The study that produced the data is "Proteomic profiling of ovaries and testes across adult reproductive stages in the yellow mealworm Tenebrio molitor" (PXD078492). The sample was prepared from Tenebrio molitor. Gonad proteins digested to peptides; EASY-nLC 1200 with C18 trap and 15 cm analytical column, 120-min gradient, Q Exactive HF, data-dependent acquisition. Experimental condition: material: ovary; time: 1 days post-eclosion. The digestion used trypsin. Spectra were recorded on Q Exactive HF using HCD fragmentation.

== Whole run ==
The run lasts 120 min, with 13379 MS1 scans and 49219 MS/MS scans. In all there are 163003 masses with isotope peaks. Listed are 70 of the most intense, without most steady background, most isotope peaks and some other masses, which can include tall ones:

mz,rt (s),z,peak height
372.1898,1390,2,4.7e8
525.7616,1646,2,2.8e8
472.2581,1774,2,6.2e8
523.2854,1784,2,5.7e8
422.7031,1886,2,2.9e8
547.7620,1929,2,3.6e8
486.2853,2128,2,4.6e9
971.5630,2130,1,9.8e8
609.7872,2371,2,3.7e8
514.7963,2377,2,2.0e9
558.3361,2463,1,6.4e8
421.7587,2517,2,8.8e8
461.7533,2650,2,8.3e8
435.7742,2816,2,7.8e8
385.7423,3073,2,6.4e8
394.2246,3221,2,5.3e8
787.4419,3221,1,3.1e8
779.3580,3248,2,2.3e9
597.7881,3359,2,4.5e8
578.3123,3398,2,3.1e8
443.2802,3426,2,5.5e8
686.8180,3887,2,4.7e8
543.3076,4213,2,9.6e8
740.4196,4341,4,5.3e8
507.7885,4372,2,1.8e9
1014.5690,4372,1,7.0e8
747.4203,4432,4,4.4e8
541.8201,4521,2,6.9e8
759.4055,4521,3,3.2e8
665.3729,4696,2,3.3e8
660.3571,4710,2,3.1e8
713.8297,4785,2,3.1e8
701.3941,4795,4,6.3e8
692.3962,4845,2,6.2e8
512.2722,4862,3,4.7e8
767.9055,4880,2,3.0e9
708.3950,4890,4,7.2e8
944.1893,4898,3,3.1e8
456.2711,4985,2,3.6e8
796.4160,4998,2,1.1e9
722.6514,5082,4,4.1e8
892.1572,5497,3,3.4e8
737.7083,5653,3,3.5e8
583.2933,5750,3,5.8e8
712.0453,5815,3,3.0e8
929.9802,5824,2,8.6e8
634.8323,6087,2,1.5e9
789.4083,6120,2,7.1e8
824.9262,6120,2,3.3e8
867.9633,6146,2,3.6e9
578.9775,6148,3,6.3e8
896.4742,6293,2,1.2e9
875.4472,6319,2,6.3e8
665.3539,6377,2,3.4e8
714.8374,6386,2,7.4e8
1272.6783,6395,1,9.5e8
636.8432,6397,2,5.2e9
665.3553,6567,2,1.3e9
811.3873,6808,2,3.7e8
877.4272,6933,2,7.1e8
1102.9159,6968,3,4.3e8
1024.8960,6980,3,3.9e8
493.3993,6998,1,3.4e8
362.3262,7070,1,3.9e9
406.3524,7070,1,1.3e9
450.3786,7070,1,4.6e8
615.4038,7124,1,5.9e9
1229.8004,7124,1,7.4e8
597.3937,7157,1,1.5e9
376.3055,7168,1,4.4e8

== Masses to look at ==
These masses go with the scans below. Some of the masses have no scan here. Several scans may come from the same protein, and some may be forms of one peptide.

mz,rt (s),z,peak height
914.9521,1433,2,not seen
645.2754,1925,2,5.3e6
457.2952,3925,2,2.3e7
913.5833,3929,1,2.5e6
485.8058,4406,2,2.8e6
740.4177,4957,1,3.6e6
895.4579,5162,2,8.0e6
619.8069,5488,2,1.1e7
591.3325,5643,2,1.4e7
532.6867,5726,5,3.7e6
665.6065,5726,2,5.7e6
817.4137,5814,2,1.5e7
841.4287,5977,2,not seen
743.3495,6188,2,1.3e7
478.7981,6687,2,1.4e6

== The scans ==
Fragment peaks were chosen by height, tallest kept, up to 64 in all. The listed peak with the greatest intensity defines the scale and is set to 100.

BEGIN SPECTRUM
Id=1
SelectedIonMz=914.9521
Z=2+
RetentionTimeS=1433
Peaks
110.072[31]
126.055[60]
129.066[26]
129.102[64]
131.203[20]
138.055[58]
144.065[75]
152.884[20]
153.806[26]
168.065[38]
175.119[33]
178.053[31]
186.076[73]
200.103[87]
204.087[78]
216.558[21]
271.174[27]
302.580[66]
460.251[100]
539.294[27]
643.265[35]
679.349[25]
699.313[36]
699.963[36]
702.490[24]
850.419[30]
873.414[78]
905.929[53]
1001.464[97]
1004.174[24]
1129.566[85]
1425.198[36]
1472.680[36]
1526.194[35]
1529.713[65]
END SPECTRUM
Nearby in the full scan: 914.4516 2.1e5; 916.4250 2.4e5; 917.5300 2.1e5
Candidate sequences:
1) GAAVGDDIKQGNNQPSTR with an M+1 precursor (confidence 99%)
From: Cytosol aminopeptidase domain-containing protein (GEV33_010855, A0A8J6HD87)
Peak labels:
b2 129.066
y1 175.119
b3 200.103
y4 460.251
y12^2 679.349
y16^2 850.419
y8 873.414
precursor-NH3^2 905.929
y9 1001.464
y10 1129.566
y14 1529.713

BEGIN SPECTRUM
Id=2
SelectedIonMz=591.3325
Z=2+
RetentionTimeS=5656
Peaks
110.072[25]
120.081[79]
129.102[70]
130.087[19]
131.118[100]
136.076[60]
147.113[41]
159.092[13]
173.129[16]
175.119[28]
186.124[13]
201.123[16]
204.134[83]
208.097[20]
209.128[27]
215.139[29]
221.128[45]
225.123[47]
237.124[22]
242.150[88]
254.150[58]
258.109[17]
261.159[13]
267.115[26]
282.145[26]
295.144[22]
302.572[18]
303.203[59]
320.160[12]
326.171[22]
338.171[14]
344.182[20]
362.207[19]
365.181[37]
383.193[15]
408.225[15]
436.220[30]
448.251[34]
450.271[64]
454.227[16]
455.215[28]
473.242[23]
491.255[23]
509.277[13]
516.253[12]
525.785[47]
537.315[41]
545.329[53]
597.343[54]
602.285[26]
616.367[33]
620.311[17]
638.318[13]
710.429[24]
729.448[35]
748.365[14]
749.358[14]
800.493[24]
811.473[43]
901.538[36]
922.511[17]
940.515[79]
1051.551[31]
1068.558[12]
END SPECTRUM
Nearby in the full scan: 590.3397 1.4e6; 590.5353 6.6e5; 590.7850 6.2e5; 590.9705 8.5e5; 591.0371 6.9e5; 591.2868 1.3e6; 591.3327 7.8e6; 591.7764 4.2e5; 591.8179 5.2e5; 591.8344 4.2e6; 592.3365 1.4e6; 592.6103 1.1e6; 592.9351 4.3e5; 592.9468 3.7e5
Candidate sequences:
1) IQETLFFVGK (confidence 99%)
From: Cytosol aminopeptidase domain-containing protein (GEV33_010855, A0A8J6HD87)
Peak labels:
imm F 120.081
y1-H2O 129.102
y1-NH3 130.087
y1 147.113
y2-H2O 186.124
y2 204.134
b2-NH3 225.123
b2 242.150
y3 303.203
internal ETL-H2O 326.171
internal ETL 344.182
internal TLF 362.207
y4 450.271
b4-H2O 454.227
b4-NH3 455.215
internal TLFF 509.277
y9-H2O^2 525.785
y5 597.343
y6 710.429
y7 811.473
y8-H2O 922.511
y8 940.515
y9-NH3 1051.551

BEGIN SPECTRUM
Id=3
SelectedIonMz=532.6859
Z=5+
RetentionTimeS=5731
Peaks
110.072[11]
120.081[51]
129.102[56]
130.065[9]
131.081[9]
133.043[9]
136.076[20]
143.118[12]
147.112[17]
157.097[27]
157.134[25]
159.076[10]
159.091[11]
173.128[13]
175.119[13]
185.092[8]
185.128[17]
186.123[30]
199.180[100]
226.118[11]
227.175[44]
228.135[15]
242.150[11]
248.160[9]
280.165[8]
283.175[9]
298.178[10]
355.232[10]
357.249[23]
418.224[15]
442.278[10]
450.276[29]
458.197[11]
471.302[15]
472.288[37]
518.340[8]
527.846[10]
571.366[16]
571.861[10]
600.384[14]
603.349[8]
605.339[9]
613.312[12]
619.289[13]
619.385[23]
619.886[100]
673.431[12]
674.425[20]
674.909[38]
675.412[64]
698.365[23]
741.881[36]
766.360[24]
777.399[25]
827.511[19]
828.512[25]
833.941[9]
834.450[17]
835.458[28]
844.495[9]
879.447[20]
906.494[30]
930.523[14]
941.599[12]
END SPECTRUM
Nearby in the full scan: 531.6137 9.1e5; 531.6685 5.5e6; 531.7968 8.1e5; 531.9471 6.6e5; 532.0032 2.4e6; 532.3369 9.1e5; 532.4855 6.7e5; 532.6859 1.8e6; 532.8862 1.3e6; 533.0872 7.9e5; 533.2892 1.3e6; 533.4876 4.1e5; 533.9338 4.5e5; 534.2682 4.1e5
Candidate sequences:
1) GHQGPAAFLILASGLDEHGSGSAKPLK with an M+1 precursor (confidence 90%)
From: Cytosol aminopeptidase domain-containing protein (GEV33_010855, A0A8J6HD87)
Peak labels:
imm H 110.072
imm F 120.081
y1-H2O 129.102
y1 147.112
y3 357.249
y12^2 613.312
b7 619.289
y14^2 698.365
y15^2 741.881
b8 766.360
y16^2 777.399
y17^2 833.941
y9 844.495
b9 879.447

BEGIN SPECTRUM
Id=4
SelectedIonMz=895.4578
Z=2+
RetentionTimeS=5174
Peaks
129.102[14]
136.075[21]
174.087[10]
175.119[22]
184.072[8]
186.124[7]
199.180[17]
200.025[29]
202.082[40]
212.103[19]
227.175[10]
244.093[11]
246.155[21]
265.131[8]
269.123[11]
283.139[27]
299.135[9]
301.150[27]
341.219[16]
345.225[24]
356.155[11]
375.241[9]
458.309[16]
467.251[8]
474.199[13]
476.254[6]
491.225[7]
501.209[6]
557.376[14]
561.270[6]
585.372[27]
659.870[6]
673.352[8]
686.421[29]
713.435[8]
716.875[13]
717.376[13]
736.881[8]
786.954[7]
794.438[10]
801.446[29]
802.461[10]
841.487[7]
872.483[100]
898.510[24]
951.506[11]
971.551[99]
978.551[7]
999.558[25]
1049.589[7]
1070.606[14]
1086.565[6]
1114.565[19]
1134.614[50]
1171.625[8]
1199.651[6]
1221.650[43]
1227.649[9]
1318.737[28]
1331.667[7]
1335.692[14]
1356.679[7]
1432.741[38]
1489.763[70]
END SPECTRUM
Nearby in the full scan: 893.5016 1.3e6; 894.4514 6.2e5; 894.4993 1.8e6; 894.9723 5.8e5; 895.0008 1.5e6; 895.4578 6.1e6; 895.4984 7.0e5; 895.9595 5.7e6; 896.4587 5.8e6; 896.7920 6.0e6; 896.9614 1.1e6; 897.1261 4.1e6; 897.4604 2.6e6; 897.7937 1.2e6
Candidate sequences:
1) NSVGPNSYVADEVIVAR (confidence 99%)
From: Cytosol aminopeptidase domain-containing protein (GEV33_010855, A0A8J6HD87)
Peak labels:
imm Y 136.075
a2 174.087
y1 175.119
b2-H2O 184.072
b2 202.082
internal PN 212.103
y2 246.155
internal GPN 269.123
b3-H2O 283.139
internal PNS 299.135
b3 301.150
y3 345.225
internal GPNS 356.155
y4 458.309
y5 557.376
internal PNSYV 561.270
y6 686.421
y13^2 716.875
y13^2+i 717.376
y7 801.446
y8 872.483
y9 971.551
y10 1134.614
y11 1221.650
y12 1335.692
y13 1432.741
y14 1489.763

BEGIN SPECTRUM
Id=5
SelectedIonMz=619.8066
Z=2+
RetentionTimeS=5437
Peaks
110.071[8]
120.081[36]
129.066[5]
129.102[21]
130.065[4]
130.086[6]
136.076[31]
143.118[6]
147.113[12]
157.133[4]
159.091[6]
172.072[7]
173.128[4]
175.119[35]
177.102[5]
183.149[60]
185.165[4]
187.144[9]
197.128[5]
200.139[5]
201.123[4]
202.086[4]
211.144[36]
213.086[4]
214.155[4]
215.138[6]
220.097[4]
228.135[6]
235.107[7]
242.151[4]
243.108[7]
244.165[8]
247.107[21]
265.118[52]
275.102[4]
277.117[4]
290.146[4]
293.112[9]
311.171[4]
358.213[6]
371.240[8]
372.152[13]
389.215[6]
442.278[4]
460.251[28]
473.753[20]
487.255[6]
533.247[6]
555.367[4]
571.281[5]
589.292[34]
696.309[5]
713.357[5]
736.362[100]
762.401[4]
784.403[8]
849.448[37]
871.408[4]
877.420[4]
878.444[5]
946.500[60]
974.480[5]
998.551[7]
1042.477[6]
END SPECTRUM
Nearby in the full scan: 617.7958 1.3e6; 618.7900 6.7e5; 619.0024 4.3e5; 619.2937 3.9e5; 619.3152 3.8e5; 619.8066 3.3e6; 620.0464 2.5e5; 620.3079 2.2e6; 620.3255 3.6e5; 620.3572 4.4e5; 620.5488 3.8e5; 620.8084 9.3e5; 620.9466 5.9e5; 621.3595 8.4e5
Candidate sequences:
1) EYPLFEAVDR (confidence 99%)
From: Cytosol aminopeptidase domain-containing protein (GEV33_010855, A0A8J6HD87)
Peak labels:
imm F 120.081
imm Y 136.076
y1 175.119
internal PL-CO 183.149
internal PL 211.144
a2 265.118
b2-H2O 275.102
internal FE 277.117
y2 290.146
b2 293.112
internal PLF 358.213
b3-H2O 372.152
y3 389.215
y4 460.251
y8^2 473.753
internal PLFE 487.255
y5-H2O 571.281
y5 589.292
y6 736.362
y7 849.448
y8 946.500

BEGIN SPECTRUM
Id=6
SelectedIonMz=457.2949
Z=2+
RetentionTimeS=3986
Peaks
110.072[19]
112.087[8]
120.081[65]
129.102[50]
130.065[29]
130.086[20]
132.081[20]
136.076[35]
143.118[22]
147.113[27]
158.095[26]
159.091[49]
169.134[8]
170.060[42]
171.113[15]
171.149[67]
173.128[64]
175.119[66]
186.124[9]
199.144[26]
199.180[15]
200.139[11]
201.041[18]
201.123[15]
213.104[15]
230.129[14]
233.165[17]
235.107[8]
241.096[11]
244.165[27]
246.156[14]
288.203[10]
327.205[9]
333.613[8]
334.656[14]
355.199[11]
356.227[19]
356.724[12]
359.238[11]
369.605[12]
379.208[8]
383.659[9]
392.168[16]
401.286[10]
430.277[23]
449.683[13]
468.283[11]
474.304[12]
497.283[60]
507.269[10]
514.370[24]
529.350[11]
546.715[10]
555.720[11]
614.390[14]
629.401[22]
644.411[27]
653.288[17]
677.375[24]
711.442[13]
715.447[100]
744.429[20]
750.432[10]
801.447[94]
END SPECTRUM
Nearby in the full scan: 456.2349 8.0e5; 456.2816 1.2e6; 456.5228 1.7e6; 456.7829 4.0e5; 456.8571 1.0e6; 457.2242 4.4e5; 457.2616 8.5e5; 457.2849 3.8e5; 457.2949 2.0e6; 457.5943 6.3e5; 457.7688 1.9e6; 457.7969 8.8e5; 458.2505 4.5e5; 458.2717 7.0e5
Candidate sequences:
1) VVAGLSLVR (confidence 99%)
From: Cytosol aminopeptidase domain-containing protein (GEV33_010855, A0A8J6HD87)
Peak labels:
imm R-NH3 112.087
a2 171.149
y1 175.119
b2 199.144
b4 327.205
y4 474.304
y6 644.411
y7 715.447
Probably co-isolated: IGDDLIIR (2+, m/z 457.77): b2 171.113, y2 288.203, y3 401.286, y4 514.370, y5 629.401, y6 744.429, y7 801.447

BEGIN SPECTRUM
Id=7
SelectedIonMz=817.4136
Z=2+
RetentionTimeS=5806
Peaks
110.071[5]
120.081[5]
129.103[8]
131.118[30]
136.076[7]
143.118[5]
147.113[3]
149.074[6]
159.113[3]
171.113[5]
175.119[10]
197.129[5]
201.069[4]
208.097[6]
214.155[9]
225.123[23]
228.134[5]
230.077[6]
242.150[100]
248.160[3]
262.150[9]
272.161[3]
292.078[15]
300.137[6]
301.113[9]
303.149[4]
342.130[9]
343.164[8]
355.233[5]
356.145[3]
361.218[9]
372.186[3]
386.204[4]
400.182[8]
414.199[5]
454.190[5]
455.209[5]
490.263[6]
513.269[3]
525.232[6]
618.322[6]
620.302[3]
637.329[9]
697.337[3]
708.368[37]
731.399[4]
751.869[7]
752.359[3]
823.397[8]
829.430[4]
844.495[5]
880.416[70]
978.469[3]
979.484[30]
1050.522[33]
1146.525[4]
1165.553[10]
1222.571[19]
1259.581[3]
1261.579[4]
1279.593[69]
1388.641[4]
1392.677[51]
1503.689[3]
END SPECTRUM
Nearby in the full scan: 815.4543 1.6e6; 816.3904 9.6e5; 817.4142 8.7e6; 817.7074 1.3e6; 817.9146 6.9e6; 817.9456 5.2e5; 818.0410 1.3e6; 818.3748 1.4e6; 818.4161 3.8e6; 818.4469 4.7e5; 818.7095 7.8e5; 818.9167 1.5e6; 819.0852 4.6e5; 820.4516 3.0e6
Candidate sequences:
1) LQLGGDAVGDAFEVSR (confidence 99%)
From: Cytosol aminopeptidase domain-containing protein (GEV33_010855, A0A8J6HD87)
Peak labels:
imm F 120.081
internal LG-CO 143.118
internal LG 171.113
y1 175.119
a2 214.155
b2-NH3 225.123
internal LGG 228.134
internal GGD 230.077
b2 242.150
y2 262.150
internal GGDA 301.113
internal LGGD 343.164
b3 355.233
y3 361.218
y4 490.263
y5-NH3 620.302
y5 637.329
y6 708.368
y15-H2O^2 751.869
y15-NH3^2 752.359
y7 823.397
y8 880.416
y9 979.484
y10 1050.522
y11 1165.553
y12 1222.571
y13-H2O 1261.579
y13 1279.593
y14 1392.677

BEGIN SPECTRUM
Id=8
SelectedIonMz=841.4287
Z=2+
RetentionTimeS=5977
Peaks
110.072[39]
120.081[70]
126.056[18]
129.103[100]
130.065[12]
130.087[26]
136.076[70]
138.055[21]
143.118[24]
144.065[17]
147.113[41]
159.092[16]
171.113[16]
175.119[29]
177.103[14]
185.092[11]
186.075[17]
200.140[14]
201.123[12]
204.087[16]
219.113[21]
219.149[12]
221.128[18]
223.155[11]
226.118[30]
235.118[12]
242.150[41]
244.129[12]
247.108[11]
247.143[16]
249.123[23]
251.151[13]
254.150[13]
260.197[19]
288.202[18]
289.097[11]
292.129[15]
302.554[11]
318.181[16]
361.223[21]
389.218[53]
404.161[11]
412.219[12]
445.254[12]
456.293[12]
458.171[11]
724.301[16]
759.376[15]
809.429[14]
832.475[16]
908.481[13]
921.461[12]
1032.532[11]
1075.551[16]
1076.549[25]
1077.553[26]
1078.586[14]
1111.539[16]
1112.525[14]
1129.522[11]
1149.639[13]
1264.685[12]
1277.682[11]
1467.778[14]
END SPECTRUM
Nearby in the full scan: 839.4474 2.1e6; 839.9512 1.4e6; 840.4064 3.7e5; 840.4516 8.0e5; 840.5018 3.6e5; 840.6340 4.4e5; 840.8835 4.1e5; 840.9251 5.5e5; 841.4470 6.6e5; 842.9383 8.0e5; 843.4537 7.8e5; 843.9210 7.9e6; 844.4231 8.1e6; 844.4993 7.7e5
Candidate sequences:
1) DKC[Carbamidomethyl]GAAAVVGFMEVVK with an M+1 precursor (confidence 90%)
From: Cytosol aminopeptidase domain-containing protein (GEV33_010855, A0A8J6HD87)
Peak labels:
imm F 120.081
y1-H2O 129.103
y1-NH3 130.087
y1 147.113
b2-H2O 226.118
b2 244.129
b3 404.161
y7 809.429
y8 908.481
y10 1078.586
y11 1149.639
y13 1277.682

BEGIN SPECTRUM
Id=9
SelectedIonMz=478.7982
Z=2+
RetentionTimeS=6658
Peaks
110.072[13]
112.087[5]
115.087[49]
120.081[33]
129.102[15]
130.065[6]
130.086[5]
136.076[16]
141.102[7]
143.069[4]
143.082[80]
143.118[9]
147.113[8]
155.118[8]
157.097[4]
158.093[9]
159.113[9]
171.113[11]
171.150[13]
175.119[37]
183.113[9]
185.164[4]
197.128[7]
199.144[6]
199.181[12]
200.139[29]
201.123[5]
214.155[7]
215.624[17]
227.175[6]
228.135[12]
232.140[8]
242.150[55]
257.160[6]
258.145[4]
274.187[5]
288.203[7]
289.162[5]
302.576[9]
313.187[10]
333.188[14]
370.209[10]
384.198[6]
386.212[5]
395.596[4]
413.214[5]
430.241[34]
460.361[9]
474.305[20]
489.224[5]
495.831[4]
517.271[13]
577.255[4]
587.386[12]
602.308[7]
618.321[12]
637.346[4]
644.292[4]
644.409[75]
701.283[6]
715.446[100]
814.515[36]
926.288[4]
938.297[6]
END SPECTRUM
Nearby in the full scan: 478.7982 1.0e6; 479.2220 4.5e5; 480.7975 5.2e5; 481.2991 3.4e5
Compared with scan 6, this peptide measures about 43.01 Da heavier. Shared peaks include that scan's y1, y4, y6 and y7. Moved by the same mass: that scan's b2 to 242.150, b4 to 370.209.
Candidate sequences:
1) [Carbamyl]-VVAGLSLVR (confidence 85%)
2) none of these (confidence 15%)
From: Cytosol aminopeptidase domain-containing protein (GEV33_010855, A0A8J6HD87)
Peak labels:
imm R-NH3 112.087
a1 115.087
b1 143.082
internal VA-CO 143.118
y1-NH3 158.093
internal VA 171.113
y1 175.119
internal LS-H2O 183.113
internal LS 201.123
a2 214.155
internal VAG 228.135
b2 242.150
y2-NH3 257.160
internal GLS 258.145
y2 274.187
b3 313.187
b4 370.209
y4 474.305
y5 587.386
y6 644.409
y7 715.446
y8 814.515

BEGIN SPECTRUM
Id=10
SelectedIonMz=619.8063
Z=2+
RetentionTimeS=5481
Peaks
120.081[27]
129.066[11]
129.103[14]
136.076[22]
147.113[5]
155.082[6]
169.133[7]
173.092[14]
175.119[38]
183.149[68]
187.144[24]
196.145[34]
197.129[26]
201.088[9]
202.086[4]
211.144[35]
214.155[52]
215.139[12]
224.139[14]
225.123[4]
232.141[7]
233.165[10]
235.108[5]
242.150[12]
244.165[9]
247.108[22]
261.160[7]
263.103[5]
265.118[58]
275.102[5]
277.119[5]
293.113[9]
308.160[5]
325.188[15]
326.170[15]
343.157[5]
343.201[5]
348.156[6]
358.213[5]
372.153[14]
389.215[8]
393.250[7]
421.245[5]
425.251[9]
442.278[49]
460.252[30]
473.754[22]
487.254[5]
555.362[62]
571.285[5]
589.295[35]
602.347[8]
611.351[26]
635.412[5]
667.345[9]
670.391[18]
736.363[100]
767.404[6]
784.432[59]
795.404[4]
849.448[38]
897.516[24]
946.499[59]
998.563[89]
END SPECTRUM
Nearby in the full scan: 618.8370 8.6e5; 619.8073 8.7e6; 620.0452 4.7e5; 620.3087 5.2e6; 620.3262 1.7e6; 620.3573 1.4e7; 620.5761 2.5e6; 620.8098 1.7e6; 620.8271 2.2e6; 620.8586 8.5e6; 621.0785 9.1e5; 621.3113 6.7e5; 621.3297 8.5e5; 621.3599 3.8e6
The same precursor as scan 5. Recurring here: scan 5's y1, y3, y4, y5, y6, y7, y8 and y8^2.
Candidate sequences:
1) EYPLFEAVDR (confidence 99%)
From: Cytosol aminopeptidase domain-containing protein (GEV33_010855, A0A8J6HD87)
Peak labels:
imm F 120.081
imm Y 136.076
y1 175.119
a2 265.118
b2-H2O 275.102
b2 293.113
internal FEA 348.156
internal PLF 358.213
b3-H2O 372.153
y3 389.215
y4 460.252
y8^2 473.754
internal PLFE 487.254
y5-H2O 571.285
y5 589.295
y6 736.363
y7 849.448
y8 946.499

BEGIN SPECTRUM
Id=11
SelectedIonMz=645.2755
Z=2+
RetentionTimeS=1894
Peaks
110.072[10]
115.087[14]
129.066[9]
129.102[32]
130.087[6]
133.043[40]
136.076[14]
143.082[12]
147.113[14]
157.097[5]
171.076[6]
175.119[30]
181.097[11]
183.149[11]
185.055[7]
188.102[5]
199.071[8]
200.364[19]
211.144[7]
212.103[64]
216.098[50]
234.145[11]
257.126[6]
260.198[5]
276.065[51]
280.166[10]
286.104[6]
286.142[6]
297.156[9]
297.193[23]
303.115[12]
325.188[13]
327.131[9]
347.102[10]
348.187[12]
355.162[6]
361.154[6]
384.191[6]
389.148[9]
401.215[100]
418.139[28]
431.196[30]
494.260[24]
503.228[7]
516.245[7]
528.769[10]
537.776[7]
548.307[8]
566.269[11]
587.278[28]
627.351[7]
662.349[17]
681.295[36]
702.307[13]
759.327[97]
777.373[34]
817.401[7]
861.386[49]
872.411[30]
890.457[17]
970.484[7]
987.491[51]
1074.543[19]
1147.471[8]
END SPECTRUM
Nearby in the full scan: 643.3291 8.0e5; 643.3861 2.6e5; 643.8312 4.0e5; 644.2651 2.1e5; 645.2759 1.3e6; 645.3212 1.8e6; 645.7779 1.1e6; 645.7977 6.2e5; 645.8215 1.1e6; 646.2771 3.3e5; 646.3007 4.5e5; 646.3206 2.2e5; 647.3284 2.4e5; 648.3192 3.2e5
Candidate sequences:
1) AAC[Carbamidomethyl]DIGDADPER (confidence 99%)
From: Cytosol aminopeptidase domain-containing protein (GEV33_010855, A0A8J6HD87)
Peak labels:
a2 115.087
imm C(cam) 133.043
b2 143.082
y1 175.119
internal DIG 286.142
b3 303.115
internal AC[Carbamidomethyl]D 347.102
y3-NH3 384.191
internal C[Carbamidomethyl]DI 389.148
y3 401.215
b4 418.139
y4 516.245
y5 587.278
y6 702.307
y7 759.327
y8 872.411
y10 1147.471
Probably co-isolated: TNSPIDNSLNSK (2+, m/z 645.32): y1 147.113, b2 216.098, y2 234.145, y3 348.187, y5 548.307, y6 662.349, y7 777.373, y8 890.457, y10 1074.543

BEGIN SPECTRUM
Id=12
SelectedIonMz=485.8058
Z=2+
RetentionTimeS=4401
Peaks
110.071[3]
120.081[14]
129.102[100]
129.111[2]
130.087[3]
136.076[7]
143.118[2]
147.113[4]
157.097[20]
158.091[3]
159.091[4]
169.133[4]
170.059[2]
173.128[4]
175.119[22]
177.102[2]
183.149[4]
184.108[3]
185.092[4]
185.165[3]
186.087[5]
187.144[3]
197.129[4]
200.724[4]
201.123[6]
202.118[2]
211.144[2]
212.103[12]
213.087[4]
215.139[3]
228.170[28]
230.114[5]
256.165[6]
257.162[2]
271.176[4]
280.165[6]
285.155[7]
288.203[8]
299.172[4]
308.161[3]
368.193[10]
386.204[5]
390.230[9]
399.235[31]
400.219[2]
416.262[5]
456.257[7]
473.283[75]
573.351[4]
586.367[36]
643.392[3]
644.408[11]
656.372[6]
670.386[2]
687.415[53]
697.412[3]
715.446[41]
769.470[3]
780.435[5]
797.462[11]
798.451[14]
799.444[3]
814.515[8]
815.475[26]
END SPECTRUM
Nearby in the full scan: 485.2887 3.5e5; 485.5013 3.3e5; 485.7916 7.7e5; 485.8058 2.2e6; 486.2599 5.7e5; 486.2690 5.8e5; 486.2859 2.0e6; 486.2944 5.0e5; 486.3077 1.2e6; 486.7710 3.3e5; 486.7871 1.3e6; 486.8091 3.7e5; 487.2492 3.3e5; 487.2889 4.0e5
Against scan 6, this peptide measures about 57.02 Da heavier. The peaks in common include scan 6's y1, y6 and y7. Shifted by that mass: that scan's b2 to 256.165.
Candidate sequences:
1) [Carbamidomethyl]-VVAGLSLVR (confidence 85%)
2) none of these (confidence 15%)
From: Cytosol aminopeptidase domain-containing protein (GEV33_010855, A0A8J6HD87)
Peak labels:
a1 129.102
b1 157.097
y1-NH3 158.091
y1 175.119
a2 228.170
b2 256.165
y2-NH3 257.162
y6 644.408
y7 715.446
y8 814.515

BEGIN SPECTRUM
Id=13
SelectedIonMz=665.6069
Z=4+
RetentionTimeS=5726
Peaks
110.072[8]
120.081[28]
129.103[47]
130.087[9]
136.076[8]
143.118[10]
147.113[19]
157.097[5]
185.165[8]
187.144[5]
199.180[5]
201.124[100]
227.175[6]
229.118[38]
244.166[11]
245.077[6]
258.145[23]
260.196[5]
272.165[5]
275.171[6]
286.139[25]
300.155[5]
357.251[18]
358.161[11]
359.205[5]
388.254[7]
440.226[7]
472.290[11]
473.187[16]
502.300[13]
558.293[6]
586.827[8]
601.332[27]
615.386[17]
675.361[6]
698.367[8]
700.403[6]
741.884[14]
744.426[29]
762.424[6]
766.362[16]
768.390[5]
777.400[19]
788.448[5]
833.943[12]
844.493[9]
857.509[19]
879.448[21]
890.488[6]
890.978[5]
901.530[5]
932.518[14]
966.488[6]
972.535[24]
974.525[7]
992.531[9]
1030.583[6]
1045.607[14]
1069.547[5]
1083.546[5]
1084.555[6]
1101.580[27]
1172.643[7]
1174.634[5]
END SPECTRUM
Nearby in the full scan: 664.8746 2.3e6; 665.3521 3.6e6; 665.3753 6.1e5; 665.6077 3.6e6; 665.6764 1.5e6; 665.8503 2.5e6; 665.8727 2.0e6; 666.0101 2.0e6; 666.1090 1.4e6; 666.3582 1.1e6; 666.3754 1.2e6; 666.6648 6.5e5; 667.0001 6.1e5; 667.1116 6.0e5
Candidate sequences:
1) GHQGPAAFLILASGLDEHGSGSAKPLK with an M+1 precursor (confidence 90%)
From: Cytosol aminopeptidase domain-containing protein (GEV33_010855, A0A8J6HD87)
Peak labels:
imm H 110.072
imm F 120.081
y1-H2O 129.103
y1-NH3 130.087
y1 147.113
internal SGL 258.145
y2 260.196
internal GLD 286.139
y3 357.251
internal LDE 358.161
b9^2 440.226
y14^2 698.367
y15^2 741.884
b8 766.362
y16-H2O^2 768.390
y16^2 777.400
y17^2 833.943
y9 844.493
b9 879.448
y18^2 890.488
b10-H2O 974.525
b10 992.531

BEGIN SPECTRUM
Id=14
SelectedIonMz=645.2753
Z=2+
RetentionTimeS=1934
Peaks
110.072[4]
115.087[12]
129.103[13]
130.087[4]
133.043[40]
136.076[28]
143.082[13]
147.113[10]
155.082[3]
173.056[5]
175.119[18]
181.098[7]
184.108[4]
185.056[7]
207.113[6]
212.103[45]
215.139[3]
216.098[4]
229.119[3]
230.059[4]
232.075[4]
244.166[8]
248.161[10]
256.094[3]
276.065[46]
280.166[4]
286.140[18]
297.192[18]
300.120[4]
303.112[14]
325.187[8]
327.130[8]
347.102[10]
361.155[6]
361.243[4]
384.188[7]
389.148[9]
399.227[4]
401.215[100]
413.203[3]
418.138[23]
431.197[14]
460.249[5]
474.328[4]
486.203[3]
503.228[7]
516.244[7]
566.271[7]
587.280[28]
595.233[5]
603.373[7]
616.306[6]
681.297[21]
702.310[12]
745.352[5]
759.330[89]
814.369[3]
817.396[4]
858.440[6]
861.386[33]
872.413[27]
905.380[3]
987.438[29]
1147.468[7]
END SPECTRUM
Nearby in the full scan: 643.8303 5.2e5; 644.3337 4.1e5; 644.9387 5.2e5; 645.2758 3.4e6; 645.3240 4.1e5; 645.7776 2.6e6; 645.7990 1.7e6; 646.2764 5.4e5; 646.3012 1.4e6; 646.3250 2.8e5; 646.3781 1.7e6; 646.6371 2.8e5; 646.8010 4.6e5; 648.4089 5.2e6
Same precursor as scan 11. Shared peaks include scan 11's y1, y3, y4, y5, y6, y7, y8 and y10.
Candidate sequences:
1) AAC[Carbamidomethyl]DIGDADPER (confidence 99%)
From: Cytosol aminopeptidase domain-containing protein (GEV33_010855, A0A8J6HD87)
Peak labels:
a2 115.087
imm C(cam) 133.043
b2 143.082
internal GD 173.056
y1 175.119
internal DI 229.119
internal AC[Carbamidomethyl] 232.075
internal C[Carbamidomethyl]D 276.065
internal DIG 286.140
b3 303.112
internal AC[Carbamidomethyl]D 347.102
y3-NH3 384.188
internal C[Carbamidomethyl]DI 389.148
y3 401.215
b4 418.138
y4 516.244
y5 587.280
y6 702.310
y7 759.330
y8 872.413
y9 987.438
y10 1147.468

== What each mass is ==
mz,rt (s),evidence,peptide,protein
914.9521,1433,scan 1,GAAVGDDIKQGNNQPSTR with an M+1 precursor,Cytosol aminopeptidase domain-containing protein (A0A8J6HD87)
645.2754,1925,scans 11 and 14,AAC[Carbamidomethyl]DIGDADPER,Cytosol aminopeptidase domain-containing protein (A0A8J6HD87)
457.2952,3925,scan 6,VVAGLSLVR,Cytosol aminopeptidase domain-containing protein (A0A8J6HD87)
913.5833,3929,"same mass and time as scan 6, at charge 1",VVAGLSLVR,Cytosol aminopeptidase domain-containing protein (A0A8J6HD87)
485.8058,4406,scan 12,[Carbamidomethyl]-VVAGLSLVR,Cytosol aminopeptidase domain-containing protein (A0A8J6HD87)
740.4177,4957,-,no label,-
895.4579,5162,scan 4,NSVGPNSYVADEVIVAR,Cytosol aminopeptidase domain-containing protein (A0A8J6HD87)
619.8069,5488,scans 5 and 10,EYPLFEAVDR,Cytosol aminopeptidase domain-containing protein (A0A8J6HD87)
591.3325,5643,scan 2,IQETLFFVGK,Cytosol aminopeptidase domain-containing protein (A0A8J6HD87)
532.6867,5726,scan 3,GHQGPAAFLILASGLDEHGSGSAKPLK with an M+1 precursor,Cytosol aminopeptidase domain-containing protein (A0A8J6HD87)
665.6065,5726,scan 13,GHQGPAAFLILASGLDEHGSGSAKPLK with an M+1 precursor,Cytosol aminopeptidase domain-containing protein (A0A8J6HD87)
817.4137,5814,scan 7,LQLGGDAVGDAFEVSR,Cytosol aminopeptidase domain-containing protein (A0A8J6HD87)
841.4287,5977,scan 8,DKC[Carbamidomethyl]GAAAVVGFMEVVK with an M+1 precursor,Cytosol aminopeptidase domain-containing protein (A0A8J6HD87)
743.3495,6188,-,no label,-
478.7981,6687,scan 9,[Carbamyl]-VVAGLSLVR,Cytosol aminopeptidase domain-containing protein (A0A8J6HD87)

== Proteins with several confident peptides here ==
- Scans 1, 2, 3, 4, 5, 6, 7, 8, 9, 10, 11, 12, 13 and 14: 9 peptides of Cytosol aminopeptidase domain-containing protein (GEV33_010855, A0A8J6HD87). These scans cover residues 58-69, 102-111, 136-145, 168-183, 192-217, 362-377, 388-405 and 409-435 of its 630 residues.